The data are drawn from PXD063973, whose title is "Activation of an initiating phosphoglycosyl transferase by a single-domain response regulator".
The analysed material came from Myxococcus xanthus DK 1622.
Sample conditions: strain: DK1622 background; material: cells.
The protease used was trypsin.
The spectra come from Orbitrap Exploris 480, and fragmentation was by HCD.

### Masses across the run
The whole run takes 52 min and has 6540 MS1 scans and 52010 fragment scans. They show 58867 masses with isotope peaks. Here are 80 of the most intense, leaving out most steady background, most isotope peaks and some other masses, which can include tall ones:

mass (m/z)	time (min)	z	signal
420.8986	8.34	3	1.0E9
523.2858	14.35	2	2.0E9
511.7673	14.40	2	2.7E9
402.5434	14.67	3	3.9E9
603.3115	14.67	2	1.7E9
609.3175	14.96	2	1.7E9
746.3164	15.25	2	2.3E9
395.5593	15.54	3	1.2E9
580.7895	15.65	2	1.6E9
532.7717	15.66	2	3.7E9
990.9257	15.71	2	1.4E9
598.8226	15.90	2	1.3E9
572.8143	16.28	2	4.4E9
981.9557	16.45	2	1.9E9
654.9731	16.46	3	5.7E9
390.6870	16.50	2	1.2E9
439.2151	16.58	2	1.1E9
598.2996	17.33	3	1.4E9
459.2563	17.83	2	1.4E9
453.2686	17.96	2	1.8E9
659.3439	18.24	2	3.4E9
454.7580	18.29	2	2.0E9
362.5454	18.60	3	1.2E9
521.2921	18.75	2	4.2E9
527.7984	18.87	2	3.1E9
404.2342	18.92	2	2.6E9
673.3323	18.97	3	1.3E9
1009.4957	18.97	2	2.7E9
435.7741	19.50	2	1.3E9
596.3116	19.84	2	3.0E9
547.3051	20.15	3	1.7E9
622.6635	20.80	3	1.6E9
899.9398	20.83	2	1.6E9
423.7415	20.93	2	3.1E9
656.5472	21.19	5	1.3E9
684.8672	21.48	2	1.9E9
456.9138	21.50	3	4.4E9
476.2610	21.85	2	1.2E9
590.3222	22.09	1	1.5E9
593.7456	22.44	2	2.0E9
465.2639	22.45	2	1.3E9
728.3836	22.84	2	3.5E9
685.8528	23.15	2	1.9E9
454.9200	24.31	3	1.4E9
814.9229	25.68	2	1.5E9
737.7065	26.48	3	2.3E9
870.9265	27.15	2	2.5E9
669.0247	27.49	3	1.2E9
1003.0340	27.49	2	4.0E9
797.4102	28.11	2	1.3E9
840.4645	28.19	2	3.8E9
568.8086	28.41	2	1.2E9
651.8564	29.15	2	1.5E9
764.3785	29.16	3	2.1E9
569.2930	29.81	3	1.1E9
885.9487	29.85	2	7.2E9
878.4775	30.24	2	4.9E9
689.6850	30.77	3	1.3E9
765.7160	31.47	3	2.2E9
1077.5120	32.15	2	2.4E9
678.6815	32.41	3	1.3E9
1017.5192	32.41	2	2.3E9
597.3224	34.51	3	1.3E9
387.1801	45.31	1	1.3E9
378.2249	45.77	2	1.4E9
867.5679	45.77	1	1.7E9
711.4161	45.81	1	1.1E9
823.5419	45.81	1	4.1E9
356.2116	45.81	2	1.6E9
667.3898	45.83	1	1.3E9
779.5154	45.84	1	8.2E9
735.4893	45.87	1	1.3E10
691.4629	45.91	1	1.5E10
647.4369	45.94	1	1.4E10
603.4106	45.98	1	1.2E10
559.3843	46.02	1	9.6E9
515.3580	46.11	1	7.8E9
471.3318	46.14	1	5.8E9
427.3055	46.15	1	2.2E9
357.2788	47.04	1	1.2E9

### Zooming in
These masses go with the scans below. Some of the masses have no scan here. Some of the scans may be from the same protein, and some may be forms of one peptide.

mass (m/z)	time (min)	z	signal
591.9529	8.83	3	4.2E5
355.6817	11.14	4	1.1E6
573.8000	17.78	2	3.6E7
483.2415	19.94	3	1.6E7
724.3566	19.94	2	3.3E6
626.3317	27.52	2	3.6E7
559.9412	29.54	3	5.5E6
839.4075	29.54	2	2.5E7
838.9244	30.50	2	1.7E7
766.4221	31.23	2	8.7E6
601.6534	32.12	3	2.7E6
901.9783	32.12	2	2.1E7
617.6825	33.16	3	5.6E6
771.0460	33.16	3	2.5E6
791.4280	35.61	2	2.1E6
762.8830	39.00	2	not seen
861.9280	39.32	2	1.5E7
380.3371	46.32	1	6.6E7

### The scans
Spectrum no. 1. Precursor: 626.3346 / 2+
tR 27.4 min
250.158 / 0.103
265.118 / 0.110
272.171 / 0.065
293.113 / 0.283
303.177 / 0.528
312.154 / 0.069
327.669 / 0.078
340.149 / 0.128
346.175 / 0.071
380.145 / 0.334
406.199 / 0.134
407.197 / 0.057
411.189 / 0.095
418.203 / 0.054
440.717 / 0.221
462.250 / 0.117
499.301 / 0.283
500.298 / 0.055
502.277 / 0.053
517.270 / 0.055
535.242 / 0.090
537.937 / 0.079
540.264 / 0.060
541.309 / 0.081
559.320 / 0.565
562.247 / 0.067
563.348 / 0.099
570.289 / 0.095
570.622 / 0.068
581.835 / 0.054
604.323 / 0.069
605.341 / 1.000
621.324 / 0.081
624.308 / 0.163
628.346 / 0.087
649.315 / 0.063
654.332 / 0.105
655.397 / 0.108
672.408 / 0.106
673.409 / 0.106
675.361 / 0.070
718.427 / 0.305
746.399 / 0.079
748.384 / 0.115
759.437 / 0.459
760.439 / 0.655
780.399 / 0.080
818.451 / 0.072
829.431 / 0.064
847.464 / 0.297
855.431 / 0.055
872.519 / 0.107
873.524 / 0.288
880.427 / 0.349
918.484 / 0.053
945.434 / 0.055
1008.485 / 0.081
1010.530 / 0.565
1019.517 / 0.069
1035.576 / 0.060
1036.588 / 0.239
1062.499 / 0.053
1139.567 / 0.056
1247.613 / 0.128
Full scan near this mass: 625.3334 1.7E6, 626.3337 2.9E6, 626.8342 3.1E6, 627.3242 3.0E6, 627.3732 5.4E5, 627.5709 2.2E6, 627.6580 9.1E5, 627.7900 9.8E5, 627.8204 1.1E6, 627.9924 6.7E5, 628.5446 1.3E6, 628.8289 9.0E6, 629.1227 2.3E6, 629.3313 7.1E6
Interpretation: SEYISIPSLSR
P(correct): 99%
Runners-up: nothing close
Source protein: Uncharacterized protein (MXAN_7136, Q1CWH4)
Fragment assignments:
ion	m/z
b3	380.145
y5-H2O	541.309
y5	559.320
b5-H2O	562.247
y6	672.408
y7	759.437
y8	872.519
y9	1035.576

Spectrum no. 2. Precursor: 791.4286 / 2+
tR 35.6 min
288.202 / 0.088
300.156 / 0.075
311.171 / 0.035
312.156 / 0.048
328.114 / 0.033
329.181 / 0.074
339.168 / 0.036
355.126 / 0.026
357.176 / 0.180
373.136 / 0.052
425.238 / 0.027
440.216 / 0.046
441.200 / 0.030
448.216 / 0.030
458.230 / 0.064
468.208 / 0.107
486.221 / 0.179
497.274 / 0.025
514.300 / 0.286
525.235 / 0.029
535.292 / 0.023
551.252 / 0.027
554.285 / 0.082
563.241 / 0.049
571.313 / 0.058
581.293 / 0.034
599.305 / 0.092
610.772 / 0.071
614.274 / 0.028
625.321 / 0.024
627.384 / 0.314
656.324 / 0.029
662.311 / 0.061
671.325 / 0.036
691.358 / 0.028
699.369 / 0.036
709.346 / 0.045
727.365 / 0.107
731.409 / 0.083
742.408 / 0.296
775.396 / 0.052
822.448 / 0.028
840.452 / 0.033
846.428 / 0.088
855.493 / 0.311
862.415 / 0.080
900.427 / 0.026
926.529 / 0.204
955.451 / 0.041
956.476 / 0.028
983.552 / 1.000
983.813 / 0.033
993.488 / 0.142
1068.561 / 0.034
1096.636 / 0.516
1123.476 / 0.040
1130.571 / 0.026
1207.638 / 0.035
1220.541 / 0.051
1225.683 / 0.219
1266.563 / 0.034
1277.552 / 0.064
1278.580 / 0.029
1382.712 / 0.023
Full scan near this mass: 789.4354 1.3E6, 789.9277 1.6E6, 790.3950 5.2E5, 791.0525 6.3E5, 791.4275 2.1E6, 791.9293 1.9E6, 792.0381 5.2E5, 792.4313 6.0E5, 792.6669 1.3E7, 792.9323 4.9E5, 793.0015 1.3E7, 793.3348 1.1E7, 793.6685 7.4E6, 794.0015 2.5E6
Interpretation: GGELELGAIDLPELR
P(correct): 99%
Runners-up: nothing close
Source protein: WGR domain protein (MXAN_2892, Q1D8C0)
Fragment assignments:
ion	m/z
y2	288.202
internal-GEL	300.156
a4	329.181
b4-H2O	339.168
b4	357.176
b5-H2O	468.208
b5	486.221
y4-NH3	497.274
y4	514.300
a6	571.313
b6-H2O	581.293
b6	599.305
y5	627.384
b7	656.324
a8	699.369
b8-H2O	709.346
b8	727.365
y6	742.408
b9-H2O	822.448
b9	840.452
y7	855.493
y8	926.529
y9	983.552
b11	1068.561
y10	1096.636
y11	1225.683
Probable second peptide in the scan: TVWHLC(cam)PDGAELMSLVDSEGR, charge 3, m/z 791.37; its peaks: y4 448.216, y5 563.241, y6 662.311, y7 775.396, b11 1266.563

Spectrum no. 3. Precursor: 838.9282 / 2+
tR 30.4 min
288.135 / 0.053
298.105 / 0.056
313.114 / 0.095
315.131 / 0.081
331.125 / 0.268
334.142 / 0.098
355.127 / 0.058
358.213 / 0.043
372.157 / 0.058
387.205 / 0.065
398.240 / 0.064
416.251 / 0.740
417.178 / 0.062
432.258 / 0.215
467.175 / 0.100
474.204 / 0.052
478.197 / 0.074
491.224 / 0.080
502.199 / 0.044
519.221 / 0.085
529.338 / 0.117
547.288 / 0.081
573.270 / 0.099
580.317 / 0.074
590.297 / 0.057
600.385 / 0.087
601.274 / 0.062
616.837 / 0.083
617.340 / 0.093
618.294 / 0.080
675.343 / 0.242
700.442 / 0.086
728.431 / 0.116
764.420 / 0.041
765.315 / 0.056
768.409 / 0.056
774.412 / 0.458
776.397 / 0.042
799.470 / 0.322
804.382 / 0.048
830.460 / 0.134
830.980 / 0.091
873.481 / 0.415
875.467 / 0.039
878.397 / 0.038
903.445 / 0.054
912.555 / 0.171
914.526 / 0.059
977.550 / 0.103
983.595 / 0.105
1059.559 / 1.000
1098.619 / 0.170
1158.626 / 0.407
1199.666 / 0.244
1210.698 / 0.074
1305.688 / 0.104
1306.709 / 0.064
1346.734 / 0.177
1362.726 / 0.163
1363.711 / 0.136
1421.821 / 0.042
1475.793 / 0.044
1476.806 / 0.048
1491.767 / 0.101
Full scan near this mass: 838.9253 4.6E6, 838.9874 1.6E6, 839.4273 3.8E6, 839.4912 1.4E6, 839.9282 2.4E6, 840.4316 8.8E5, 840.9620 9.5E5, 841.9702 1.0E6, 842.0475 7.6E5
Interpretation: NSEFTDALAQALPTAK
P(correct): 99%
Runners-up: nothing close
Source protein: WGR domain protein (MXAN_2892, Q1D8C0)
Fragment assignments:
ion	m/z
b3-H2O	313.114
b3	331.125
y4-H2O	398.240
y4	416.251
b4	478.197
y5	529.338
y7	728.431
b7	765.315
y8	799.470
b8	878.397
y9	912.555
y10	983.595
y11	1098.619
y12	1199.666
y13	1346.734
y14	1475.793
y14 iso1	1476.806

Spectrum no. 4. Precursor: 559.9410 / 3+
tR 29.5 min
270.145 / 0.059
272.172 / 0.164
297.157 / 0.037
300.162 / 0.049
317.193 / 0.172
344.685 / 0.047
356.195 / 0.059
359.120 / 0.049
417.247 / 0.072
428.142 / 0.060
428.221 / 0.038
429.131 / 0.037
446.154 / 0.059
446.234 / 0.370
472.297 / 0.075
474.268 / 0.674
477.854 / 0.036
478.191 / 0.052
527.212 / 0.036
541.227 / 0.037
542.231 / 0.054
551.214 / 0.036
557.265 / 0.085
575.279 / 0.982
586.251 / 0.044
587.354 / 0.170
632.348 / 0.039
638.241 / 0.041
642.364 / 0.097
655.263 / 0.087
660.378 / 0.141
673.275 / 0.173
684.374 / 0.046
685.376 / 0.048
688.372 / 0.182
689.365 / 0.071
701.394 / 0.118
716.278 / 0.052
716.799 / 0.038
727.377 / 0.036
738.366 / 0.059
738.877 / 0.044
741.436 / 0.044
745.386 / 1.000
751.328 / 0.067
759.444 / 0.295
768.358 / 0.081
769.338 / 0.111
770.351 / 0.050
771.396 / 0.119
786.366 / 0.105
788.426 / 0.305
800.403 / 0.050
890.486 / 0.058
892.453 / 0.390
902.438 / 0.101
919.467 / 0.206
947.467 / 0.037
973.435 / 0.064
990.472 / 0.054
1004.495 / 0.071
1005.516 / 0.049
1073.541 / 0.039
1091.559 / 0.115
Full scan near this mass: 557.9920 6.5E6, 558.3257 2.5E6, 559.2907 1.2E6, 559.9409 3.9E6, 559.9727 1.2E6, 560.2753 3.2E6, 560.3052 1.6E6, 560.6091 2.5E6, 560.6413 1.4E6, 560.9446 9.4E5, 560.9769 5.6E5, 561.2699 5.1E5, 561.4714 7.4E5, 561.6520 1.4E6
Interpretation: NIQDDSLFGIEEAAR
P(correct): 99%
Runners-up: nothing close
Source protein: Uncharacterized protein (MXAN_7136, Q1CWH4)
Fragment assignments:
ion	m/z
y3-NH3	300.162
y3	317.193
y6²⁺	344.685
b3	356.195
internal-QDD	359.120
y4-H2O	428.221
internal-QDDS	446.154
y4	446.234
y5-H2O	557.265
y5	575.279
b5	586.251
b6-H2O	655.263
b6	673.275
y6	688.372
y7-H2O	727.377
y7	745.386
b7-H2O	768.358
b7-NH3	769.338
b7	786.366
y8	892.453
b9-NH3	973.435
b9	990.472
y9	1005.516
Probable second peptide in the scan: KMLVSTVMSNIGLER, charge 3, m/z 559.97; its peaks: y3 417.247, b4 472.297, y4 474.268, y5 587.354, b6 660.378, y6 701.394, b7 759.444, y7 788.426, b8 890.486, y8 919.467, b10 1091.559

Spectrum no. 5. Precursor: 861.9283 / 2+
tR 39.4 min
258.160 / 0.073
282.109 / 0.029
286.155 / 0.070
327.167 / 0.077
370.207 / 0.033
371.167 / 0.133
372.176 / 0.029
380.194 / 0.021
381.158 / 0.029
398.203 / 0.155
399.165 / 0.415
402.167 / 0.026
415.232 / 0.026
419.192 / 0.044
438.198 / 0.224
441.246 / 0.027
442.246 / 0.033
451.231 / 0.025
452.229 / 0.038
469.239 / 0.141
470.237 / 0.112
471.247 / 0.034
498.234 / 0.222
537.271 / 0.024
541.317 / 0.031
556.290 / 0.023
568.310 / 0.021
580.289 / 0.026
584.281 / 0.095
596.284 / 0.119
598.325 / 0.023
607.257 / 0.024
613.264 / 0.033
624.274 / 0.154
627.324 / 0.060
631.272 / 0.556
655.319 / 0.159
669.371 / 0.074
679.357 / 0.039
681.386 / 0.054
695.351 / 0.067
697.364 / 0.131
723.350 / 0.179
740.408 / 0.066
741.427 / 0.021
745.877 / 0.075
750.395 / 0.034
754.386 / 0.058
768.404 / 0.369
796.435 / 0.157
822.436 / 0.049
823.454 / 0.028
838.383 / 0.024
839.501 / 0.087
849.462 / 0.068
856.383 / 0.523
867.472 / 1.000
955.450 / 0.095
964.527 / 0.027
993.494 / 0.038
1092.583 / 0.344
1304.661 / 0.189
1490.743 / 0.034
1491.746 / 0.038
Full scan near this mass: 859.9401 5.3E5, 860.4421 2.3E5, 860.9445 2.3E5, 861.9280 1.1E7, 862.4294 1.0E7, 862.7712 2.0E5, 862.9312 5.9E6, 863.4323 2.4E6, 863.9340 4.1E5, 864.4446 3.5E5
Interpretation: APTGAAWLVPQPDWVD
P(correct): 99%
Runners-up: nothing close
Source protein: Uncharacterized protein (MXAN_7136, Q1CWH4)
Fragment assignments:
ion	m/z
internal-WV-CO	258.160
internal-WV	286.155
b4	327.167
a5	370.207
b5-H2O	380.194
b5	398.203
internal-PDW	399.165
y3	419.192
internal-PQPD	438.198
a6	441.246
internal-AAWL	442.246
b6-H2O	451.231
b6	469.239
internal-PDWV	498.234
internal-PTGAAW	584.281
y5-H2O	613.264
internal-PQPDW	624.274
a7	627.324
y5	631.272
b7	655.319
internal-PQPDWV	723.350
a8	740.408
b8-H2O	750.395
b8	768.404
b9-H2O	849.462
y7	856.383
b9	867.472
y8	955.450
b10	964.527
b11	1092.583
b13	1304.661
b14	1490.743
b14 iso1	1491.746

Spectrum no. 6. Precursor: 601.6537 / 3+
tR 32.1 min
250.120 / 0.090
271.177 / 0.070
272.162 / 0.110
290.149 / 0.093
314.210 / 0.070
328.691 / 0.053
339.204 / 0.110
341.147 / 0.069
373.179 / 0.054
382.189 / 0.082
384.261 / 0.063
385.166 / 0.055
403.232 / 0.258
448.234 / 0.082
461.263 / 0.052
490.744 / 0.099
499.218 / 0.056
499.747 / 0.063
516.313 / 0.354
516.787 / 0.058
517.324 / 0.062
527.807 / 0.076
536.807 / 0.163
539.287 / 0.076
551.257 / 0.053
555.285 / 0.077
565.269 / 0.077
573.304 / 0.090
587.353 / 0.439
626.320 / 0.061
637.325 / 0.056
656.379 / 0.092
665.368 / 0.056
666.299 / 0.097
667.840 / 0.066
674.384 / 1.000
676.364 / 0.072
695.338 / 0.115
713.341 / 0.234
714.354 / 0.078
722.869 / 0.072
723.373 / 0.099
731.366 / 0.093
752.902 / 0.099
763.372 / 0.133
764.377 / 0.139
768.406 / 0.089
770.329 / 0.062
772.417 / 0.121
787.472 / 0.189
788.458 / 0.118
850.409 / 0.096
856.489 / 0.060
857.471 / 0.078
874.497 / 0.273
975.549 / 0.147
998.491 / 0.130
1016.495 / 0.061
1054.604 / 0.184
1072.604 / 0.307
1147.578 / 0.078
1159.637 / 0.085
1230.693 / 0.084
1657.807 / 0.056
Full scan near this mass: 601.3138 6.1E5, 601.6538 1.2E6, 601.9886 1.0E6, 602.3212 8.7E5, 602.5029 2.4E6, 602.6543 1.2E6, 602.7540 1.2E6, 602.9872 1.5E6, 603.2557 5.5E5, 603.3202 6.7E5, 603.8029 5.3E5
Interpretation: TIGATEASPTSLSALLDR
P(correct): 99%
Runners-up: nothing close
Source protein: Uncharacterized protein (MXAN_7136, Q1CWH4)
Fragment assignments:
ion	m/z
b3	272.162
y2	290.149
y6-H2O²⁺	328.691
y3	403.232
y4	516.313
y10-H2O²⁺	527.807
y10²⁺	536.807
b6-H2O	555.285
y5	587.353
b7-H2O	626.320
y6-H2O	656.379
y6	674.384
b8-H2O	713.341
b8	731.366
y7	787.472
y8-H2O	856.489
y8-NH3	857.471
y8	874.497
y9	975.549
b11-H2O	998.491
b11	1016.495
y10-H2O	1054.604
y10	1072.604
y11	1159.637

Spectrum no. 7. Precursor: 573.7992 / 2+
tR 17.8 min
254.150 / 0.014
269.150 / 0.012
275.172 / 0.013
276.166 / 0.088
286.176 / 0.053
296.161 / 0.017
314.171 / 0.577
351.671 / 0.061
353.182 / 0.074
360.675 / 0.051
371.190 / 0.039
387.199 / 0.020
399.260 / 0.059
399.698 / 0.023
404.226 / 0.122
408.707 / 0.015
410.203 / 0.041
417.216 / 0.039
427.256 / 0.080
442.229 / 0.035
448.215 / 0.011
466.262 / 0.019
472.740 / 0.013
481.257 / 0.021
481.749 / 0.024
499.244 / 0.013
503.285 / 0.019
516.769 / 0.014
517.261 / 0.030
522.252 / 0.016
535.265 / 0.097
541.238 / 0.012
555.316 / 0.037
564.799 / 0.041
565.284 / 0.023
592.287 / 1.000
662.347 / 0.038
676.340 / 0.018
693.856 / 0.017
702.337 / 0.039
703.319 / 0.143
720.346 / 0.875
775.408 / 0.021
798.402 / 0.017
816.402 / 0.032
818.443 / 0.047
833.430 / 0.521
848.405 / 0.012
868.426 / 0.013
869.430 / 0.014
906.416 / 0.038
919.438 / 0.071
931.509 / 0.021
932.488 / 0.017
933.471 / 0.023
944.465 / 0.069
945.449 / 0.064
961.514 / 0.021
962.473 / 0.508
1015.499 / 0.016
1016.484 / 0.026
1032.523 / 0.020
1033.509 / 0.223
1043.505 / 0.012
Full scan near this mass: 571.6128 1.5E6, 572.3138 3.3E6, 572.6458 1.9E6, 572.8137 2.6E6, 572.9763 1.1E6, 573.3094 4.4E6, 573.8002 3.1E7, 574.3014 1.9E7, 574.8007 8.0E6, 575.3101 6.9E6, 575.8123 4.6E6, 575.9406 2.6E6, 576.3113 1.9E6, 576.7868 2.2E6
Interpretation: LAELQGMQTR
P(correct): 99%
Runners-up: nothing close
Source protein: Uncharacterized protein (MXAN_7136, Q1CWH4)
Fragment assignments:
ion	m/z
y2	276.166
a3	286.176
b3-H2O	296.161
b3	314.171
y6-H2O²⁺	351.671
internal-ELQ-H2O	353.182
y6²⁺	360.675
internal-ELQ	371.190
y3-NH3	387.199
a4	399.260
y3	404.226
y7-NH3²⁺	408.707
y7²⁺	417.216
b4	427.256
internal-AELQ	442.229
y8-H2O²⁺	472.740
y9²⁺	517.261
y4	535.265
b5	555.316
precursor-H2O²⁺	564.799
precursor-NH3²⁺	565.284
y5	592.287
y6-H2O	702.337
y6-NH3	703.319
y6	720.346
y7-NH3	816.402
y7	833.430
y8-H2O	944.465
y8-NH3	945.449
y8	962.473
y9-H2O	1015.499
y9-NH3	1016.484
y9	1033.509

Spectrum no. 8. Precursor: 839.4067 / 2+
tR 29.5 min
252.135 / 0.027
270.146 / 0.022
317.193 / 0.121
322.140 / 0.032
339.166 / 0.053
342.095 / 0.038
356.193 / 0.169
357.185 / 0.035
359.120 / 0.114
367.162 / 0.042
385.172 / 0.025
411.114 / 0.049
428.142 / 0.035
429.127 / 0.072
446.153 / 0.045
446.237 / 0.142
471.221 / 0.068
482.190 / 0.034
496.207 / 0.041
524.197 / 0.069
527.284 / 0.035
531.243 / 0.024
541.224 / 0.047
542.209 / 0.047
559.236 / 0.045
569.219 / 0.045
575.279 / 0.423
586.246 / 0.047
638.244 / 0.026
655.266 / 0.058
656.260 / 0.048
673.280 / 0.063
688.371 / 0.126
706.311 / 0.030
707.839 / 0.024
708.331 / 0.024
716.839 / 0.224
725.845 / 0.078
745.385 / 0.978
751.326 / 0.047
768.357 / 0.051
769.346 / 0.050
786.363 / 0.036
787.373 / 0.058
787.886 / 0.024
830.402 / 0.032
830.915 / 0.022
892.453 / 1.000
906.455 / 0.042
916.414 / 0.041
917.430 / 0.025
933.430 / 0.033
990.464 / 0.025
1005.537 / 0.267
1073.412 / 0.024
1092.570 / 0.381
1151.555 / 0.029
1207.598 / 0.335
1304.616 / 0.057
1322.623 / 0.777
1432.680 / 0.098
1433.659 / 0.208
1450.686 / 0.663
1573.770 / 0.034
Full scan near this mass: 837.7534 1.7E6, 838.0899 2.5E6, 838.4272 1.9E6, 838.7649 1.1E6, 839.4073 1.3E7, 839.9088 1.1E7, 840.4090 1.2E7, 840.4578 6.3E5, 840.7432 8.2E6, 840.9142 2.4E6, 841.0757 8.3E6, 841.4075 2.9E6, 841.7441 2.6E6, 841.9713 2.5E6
The same neutral mass as scan 4, in a different charge state and at about the same time. The peaks in common include that scan's b6, b7, y3, y4, y5, y7, y8 and y9.
Interpretation: NIQDDSLFGIEEAAR
P(correct): 99%
Runners-up: nothing close
Source protein: Uncharacterized protein (MXAN_7136, Q1CWH4)
Fragment assignments:
ion	m/z
y3	317.193
b3-NH3	339.166
b3	356.193
internal-QDD	359.120
internal-QDDS	446.153
y4	446.237
b4	471.221
b5-NH3	569.219
y5	575.279
b5	586.246
b6-H2O	655.266
b6	673.280
y13-H2O²⁺	716.839
y13²⁺	725.845
y7	745.385
b7-H2O	768.357
b7	786.363
precursor-H2O²⁺	830.402
y8	892.453
b8-NH3	916.414
b8	933.430
y9	1005.537
y10	1092.570
y11	1207.598
y12-H2O	1304.616
y12	1322.623
y13-NH3	1433.659
y13	1450.686

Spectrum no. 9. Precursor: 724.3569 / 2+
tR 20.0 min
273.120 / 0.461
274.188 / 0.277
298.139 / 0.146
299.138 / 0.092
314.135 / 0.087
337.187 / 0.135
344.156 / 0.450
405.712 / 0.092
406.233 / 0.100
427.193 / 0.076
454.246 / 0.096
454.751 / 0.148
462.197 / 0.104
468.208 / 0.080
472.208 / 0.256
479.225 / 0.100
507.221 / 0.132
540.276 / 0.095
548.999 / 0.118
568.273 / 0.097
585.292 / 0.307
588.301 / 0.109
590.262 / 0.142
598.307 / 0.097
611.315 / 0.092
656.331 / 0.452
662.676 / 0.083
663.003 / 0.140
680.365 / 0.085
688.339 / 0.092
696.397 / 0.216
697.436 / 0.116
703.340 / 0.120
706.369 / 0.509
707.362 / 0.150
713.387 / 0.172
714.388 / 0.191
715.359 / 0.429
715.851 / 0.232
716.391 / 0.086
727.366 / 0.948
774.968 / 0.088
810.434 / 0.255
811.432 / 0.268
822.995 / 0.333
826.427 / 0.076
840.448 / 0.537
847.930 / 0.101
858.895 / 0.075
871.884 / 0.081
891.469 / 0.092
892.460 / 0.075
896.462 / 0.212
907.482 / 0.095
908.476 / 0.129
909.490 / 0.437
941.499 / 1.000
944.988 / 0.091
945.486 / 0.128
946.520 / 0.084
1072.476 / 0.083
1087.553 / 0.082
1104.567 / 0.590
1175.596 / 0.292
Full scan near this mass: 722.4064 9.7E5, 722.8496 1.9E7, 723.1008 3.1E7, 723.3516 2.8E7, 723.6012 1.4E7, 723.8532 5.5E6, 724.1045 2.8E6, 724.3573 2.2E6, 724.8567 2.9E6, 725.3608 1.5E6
Interpretation: SGQAYTIAALC(cam)HR
P(correct): 99%
Runners-up: nothing close
Source protein: Uncharacterized protein (MXAN_7136, Q1CWH4)
Fragment assignments:
ion	m/z
b3	273.120
b4	344.156
y3	472.208
a5	479.225
b5	507.221
y4-NH3	568.273
y4	585.292
y10²⁺	588.301
b6-H2O	590.262
y5	656.331
b7-H2O	703.340
precursor-H2O²⁺	715.359
precursor-NH3²⁺	715.851
y6	727.366
y7	840.448
y8	941.499
y9	1104.567
y10	1175.596

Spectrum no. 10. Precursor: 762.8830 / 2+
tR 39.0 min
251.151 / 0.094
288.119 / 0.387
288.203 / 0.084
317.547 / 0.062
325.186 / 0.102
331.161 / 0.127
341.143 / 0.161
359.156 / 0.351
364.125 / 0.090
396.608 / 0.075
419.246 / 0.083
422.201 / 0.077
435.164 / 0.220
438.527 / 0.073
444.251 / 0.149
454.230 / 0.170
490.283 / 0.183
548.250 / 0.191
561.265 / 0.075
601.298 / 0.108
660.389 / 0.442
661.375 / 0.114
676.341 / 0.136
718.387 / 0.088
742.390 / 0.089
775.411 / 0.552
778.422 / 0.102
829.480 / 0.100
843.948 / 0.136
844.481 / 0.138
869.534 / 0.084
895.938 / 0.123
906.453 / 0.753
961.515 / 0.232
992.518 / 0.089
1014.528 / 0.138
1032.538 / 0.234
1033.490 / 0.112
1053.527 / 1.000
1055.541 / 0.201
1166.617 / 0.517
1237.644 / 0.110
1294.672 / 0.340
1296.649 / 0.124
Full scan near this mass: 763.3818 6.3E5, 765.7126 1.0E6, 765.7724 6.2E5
Interpretation: TEGALFMN(deam)GLAMLR
P(correct): 99%
Runners-up: nothing close
Source protein: Uncharacterized protein (MXAN_7136, Q1CWH4)
Fragment assignments:
ion	m/z
b3	288.119
y2	288.203
a4	331.161
b4-H2O	341.143
b4	359.156
y3	419.246
b5-H2O	454.230
y4	490.283
b6-H2O	601.298
y6	660.389
y7	775.411
y8	906.453
y9	1053.527
y10	1166.617
y11	1237.644
y12	1294.672

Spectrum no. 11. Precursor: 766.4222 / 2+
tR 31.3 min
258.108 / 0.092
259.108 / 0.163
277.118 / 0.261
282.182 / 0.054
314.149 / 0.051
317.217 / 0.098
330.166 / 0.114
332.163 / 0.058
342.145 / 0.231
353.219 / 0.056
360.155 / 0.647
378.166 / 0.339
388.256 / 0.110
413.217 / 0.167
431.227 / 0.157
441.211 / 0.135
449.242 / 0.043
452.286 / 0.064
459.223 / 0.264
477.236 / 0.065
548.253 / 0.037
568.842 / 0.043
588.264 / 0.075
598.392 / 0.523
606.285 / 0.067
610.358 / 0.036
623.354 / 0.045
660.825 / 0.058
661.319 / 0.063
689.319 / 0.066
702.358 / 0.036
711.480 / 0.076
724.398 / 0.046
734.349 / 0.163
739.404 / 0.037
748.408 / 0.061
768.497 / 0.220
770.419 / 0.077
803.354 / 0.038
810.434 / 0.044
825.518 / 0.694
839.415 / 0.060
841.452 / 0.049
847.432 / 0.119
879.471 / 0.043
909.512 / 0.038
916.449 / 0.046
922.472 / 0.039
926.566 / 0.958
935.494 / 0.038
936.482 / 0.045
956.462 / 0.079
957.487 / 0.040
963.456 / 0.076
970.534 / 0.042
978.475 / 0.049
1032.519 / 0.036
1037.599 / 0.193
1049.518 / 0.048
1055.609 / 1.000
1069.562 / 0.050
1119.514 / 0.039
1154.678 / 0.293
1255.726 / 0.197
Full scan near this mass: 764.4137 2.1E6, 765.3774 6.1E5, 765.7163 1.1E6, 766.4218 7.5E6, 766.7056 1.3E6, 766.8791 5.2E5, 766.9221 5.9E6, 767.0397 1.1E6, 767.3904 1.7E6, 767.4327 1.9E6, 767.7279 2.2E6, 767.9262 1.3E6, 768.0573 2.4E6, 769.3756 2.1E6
Interpretation: EFTVETGGLPLAAVK
P(correct): 99%
Runners-up: nothing close
Source protein: WGR domain protein (MXAN_2892, Q1D8C0)
Fragment assignments:
ion	m/z
b2-H2O	259.108
b2	277.118
internal-PLA	282.182
y3	317.217
internal-TVE	330.166
internal-PLAA	353.219
b3-H2O	360.155
b3	378.166
y4	388.256
a4	449.242
internal-PLAAV	452.286
b4-H2O	459.223
b4	477.236
y12-H2O²⁺	568.842
b5-H2O	588.264
y6	598.392
b6-H2O	689.319
y7	711.480
y8	768.497
b8-H2O	803.354
y9	825.518
b9-H2O	916.449
y10	926.566
y11-H2O	1037.599
y11	1055.609
y12	1154.678
y13	1255.726
Probable second peptide in the scan: LAGGFQQYAQGQAMLGAAEGMAK, charge 3, m/z 766.71; its peaks: b7 702.358, y8 734.349, y9 847.432, y10 978.475, y11 1049.518

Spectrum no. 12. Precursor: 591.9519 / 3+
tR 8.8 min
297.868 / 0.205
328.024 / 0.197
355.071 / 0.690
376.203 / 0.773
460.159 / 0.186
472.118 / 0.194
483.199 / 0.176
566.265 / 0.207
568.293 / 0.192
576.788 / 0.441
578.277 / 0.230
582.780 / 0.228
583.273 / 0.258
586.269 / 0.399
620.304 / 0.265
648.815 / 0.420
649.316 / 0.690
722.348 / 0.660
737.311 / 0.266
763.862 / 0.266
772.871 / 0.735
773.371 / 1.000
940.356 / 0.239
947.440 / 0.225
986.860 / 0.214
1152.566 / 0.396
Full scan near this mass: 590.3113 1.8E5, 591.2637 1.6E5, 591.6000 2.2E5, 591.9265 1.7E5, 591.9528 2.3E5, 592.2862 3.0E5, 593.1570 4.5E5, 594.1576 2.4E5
Interpretation: TQTFGSPAEAQKEHDK
P(correct): 90%
Runners-up: nothing close
Source protein: WGR domain protein (MXAN_2892, Q1D8C0)
Fragment assignments:
ion	m/z
y10²⁺	576.788
y11²⁺	620.304
y12²⁺	648.815
y13²⁺	722.348
y14-H2O²⁺	763.862
y14²⁺	772.871
y14²⁺ iso1	773.371
y10	1152.566

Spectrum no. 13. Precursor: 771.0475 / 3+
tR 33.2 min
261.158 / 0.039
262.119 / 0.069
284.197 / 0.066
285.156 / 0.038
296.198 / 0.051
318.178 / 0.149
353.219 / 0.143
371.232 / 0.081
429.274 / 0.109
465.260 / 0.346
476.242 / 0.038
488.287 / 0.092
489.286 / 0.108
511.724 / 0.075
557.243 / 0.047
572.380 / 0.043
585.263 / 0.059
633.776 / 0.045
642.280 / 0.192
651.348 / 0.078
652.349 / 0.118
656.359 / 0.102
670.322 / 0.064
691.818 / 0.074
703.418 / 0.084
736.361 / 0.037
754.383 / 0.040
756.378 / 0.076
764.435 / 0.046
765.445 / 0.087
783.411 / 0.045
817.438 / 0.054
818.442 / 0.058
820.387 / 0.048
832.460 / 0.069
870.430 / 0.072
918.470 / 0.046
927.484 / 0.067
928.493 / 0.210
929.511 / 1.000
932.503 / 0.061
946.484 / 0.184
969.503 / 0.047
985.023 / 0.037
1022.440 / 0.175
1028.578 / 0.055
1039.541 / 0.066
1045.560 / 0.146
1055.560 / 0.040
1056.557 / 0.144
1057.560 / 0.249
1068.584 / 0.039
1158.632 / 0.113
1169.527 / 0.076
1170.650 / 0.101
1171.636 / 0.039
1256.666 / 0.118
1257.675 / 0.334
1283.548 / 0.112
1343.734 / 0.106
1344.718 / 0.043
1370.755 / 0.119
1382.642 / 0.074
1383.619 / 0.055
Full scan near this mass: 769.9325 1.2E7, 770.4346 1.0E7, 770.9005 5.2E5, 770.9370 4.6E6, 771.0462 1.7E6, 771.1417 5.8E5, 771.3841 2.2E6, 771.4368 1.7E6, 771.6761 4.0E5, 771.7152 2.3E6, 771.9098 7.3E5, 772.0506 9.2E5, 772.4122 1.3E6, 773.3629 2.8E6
Interpretation: VGQKEYDSDFNVPEMAGALLK
P(correct): 90%
Runners-up: nothing close
Source protein: WGR domain protein (MXAN_2892, Q1D8C0)
Fragment assignments:
ion	m/z
b3	285.156
y9²⁺	465.260
b9²⁺	511.724
internal-PEMAGA	557.243
y6	572.380
b10²⁺	585.263
b11-NH3²⁺	633.776
b11²⁺	642.280
b12²⁺	691.818
y7	703.418
b7	820.387
y8	832.460
y9	929.511
b9	1022.440
y10	1028.578
b10	1169.527
b11	1283.548
b12	1382.642
Probable second peptide in the scan: AVISLQYIYGIGNK, charge 2, m/z 769.93; its peaks: y2 261.158, b3 284.197, y3 318.178, b4 371.232, y5 488.287, y6 651.348, y7 764.435, y9 1055.560

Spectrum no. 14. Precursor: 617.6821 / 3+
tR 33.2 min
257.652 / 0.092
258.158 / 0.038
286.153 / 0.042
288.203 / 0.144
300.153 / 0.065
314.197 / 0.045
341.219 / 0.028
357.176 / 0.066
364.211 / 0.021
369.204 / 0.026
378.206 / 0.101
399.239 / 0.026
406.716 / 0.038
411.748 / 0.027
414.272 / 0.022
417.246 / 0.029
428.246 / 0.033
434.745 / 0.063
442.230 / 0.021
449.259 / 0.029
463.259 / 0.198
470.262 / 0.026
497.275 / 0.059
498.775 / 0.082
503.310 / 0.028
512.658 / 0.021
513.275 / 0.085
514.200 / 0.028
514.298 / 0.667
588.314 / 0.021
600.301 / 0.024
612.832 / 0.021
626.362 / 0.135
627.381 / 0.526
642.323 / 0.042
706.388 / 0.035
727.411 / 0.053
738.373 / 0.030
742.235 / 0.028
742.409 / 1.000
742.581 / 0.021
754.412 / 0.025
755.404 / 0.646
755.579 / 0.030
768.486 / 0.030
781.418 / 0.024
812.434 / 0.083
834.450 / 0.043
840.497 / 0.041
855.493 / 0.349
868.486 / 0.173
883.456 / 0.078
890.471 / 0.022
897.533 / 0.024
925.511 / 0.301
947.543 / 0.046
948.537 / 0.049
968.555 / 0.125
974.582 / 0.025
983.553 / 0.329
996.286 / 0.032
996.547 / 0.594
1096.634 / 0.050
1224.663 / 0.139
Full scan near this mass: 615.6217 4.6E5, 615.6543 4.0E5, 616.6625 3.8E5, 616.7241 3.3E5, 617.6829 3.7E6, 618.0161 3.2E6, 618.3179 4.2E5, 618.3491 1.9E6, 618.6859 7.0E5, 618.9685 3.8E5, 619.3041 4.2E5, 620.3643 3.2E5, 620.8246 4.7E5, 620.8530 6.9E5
Against scan 2, the neutral mass is about 269.18 Da heavier. Recurring here: scan 2's y2, y4, y5, y6, y7, y9 and y10. Shifted by that mass: scan 2's b4 to 626.362 (b6 here), b5 to 755.404 (b7 here), b6 to 868.486 (b8 here), b7 to 925.511 (b9 here), b8 to 996.547 (b10 here).
Interpretation: LRGGELELGAIDLPELR
P(correct): 99%
Runners-up: nothing close
Source protein: WGR domain protein (MXAN_2892, Q1D8C0)
Fragment assignments:
ion	m/z
y4²⁺	257.652
y2	288.203
internal-GEL	300.153
y5²⁺	314.197
internal-GGEL	357.176
b7-H2O²⁺	369.204
b7²⁺	378.206
y3-H2O	399.239
y3	417.246
y7²⁺	428.246
b8²⁺	434.745
b9²⁺	463.259
y4-NH3	497.275
b10²⁺	498.775
b5	513.275
y4	514.298
b12²⁺	612.832
b6	626.362
y5	627.381
a7	727.411
b7-NH3	738.373
y6	742.409
y14-NH3²⁺	754.412
b7	755.404
a8	840.497
y7	855.493
b8	868.486
b9	925.511
a10	968.555
y9	983.553
b10	996.547
y10	1096.634
b12	1224.663

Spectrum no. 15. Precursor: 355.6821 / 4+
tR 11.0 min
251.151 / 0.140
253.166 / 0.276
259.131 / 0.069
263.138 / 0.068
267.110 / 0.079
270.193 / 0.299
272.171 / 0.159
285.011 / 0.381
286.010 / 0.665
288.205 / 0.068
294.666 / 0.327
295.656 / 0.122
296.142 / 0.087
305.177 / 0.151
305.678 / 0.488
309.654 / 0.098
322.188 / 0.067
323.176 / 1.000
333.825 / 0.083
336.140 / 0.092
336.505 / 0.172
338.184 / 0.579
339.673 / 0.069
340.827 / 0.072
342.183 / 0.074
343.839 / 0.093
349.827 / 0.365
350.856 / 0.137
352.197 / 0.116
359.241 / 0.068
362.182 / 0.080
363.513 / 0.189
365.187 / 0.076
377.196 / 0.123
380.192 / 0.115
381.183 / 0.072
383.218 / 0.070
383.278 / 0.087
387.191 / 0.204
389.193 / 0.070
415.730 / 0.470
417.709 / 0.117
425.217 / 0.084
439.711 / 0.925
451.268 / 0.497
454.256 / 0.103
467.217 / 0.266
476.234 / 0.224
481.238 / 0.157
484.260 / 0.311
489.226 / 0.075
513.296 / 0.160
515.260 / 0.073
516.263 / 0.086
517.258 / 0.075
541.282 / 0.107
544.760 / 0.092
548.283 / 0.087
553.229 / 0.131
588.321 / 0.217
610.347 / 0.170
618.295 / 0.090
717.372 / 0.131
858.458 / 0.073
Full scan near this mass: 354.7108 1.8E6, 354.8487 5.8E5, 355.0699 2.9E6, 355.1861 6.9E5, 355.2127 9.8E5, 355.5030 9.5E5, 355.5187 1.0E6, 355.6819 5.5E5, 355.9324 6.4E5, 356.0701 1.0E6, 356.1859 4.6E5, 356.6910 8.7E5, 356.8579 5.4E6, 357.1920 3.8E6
Interpretation: FLAHLC(cam)HSAHAR
P(correct): 90%
Runners-up: nothing close
Source protein: Uncharacterized protein (MXAN_7136, Q1CWH4)
Fragment assignments:
ion	m/z
y6²⁺	339.673
y9³⁺	363.513
y3	383.218
y10³⁺	387.191
y4	454.256
y8²⁺	476.234
y5	541.282
y9²⁺	544.760

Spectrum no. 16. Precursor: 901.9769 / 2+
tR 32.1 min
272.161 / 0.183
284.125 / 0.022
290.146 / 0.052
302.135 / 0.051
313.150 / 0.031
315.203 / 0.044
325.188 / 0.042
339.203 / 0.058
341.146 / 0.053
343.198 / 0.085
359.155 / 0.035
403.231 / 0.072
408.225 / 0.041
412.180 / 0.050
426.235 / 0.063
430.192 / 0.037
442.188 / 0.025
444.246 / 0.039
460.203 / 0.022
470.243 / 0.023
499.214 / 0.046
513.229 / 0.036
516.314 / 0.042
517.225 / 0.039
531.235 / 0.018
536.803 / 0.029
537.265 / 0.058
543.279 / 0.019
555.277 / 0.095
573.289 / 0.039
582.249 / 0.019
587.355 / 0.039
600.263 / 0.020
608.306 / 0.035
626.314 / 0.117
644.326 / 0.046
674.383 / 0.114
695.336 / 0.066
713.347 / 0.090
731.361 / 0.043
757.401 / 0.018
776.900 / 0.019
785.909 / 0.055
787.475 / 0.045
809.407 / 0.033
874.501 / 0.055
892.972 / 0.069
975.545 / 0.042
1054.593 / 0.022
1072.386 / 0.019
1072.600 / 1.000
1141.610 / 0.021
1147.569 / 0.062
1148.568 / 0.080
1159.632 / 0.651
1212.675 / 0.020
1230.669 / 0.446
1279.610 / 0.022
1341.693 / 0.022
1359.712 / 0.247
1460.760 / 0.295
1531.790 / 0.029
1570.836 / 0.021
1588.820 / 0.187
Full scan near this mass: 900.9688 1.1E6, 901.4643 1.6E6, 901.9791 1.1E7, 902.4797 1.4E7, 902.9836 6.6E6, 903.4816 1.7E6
The same neutral mass as scan 6, in a different charge state and at about the same time. The peaks in common include that scan's y5, y6, y7, y8, y9, y10, y10²⁺ and y11.
Interpretation: TIGATEASPTSLSALLDR
P(correct): 99%
Runners-up: nothing close
Source protein: Uncharacterized protein (MXAN_7136, Q1CWH4)
Fragment assignments:
ion	m/z
b3	272.161
internal-ATE-H2O	284.125
y2	290.146
internal-ATE	302.135
a4	315.203
b4-H2O	325.188
b4	343.198
internal-GATE	359.155
y3	403.231
b5-H2O	426.235
b5	444.246
y4	516.314
y10²⁺	536.803
b6-H2O	555.277
b6	573.289
y5	587.355
b7-H2O	626.314
b7	644.326
y6	674.383
b8-H2O	713.347
b8	731.361
y15-H2O²⁺	757.401
y16-H2O²⁺	785.909
y7	787.475
y8	874.501
precursor-H2O²⁺	892.972
y9	975.545
y10-H2O	1054.593
y10	1072.600
y11	1159.632
y12	1230.669
y13-H2O	1341.693
y13	1359.712
y14	1460.760
y15	1531.790
y16	1588.820

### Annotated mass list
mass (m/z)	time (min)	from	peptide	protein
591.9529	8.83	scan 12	TQTFGSPAEAQKEHDK	WGR domain protein (Q1D8C0)
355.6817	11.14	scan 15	FLAHLC(cam)HSAHAR	Uncharacterized protein (Q1CWH4)
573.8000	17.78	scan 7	LAELQGMQTR	Uncharacterized protein (Q1CWH4)
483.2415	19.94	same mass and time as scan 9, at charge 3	SGQAYTIAALC(cam)HR	Uncharacterized protein (Q1CWH4)
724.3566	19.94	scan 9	SGQAYTIAALC(cam)HR	Uncharacterized protein (Q1CWH4)
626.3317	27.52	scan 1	SEYISIPSLSR	Uncharacterized protein (Q1CWH4)
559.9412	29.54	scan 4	NIQDDSLFGIEEAAR	Uncharacterized protein (Q1CWH4)
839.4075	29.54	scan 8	NIQDDSLFGIEEAAR	Uncharacterized protein (Q1CWH4)
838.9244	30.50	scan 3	NSEFTDALAQALPTAK	WGR domain protein (Q1D8C0)
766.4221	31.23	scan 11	EFTVETGGLPLAAVK	WGR domain protein (Q1D8C0)
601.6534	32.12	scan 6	TIGATEASPTSLSALLDR	Uncharacterized protein (Q1CWH4)
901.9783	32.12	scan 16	TIGATEASPTSLSALLDR	Uncharacterized protein (Q1CWH4)
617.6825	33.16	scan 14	LRGGELELGAIDLPELR	WGR domain protein (Q1D8C0)
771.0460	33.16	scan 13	VGQKEYDSDFNVPEMAGALLK	WGR domain protein (Q1D8C0)
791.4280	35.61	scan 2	GGELELGAIDLPELR	WGR domain protein (Q1D8C0)
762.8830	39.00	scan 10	TEGALFMN(deam)GLAMLR	Uncharacterized protein (Q1CWH4)
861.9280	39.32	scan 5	APTGAAWLVPQPDWVD	Uncharacterized protein (Q1CWH4)
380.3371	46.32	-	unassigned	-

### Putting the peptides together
- Scans 1, 4, 5, 6, 7, 8, 9, 10, 15 and 16: 8 peptides of Uncharacterized protein (MXAN_7136, Q1CWH4). These scans cover residues 8-22, 33-45, 61-72, 144-161, 219-253 and 260-275 of its 275 residues.
- Scans 2, 3, 11, 12, 13 and 14: 6 peptides of WGR domain protein (MXAN_2892, Q1D8C0). These scans cover residues 39-54, 180-200, 278-309 and 359-374 of its 451 residues.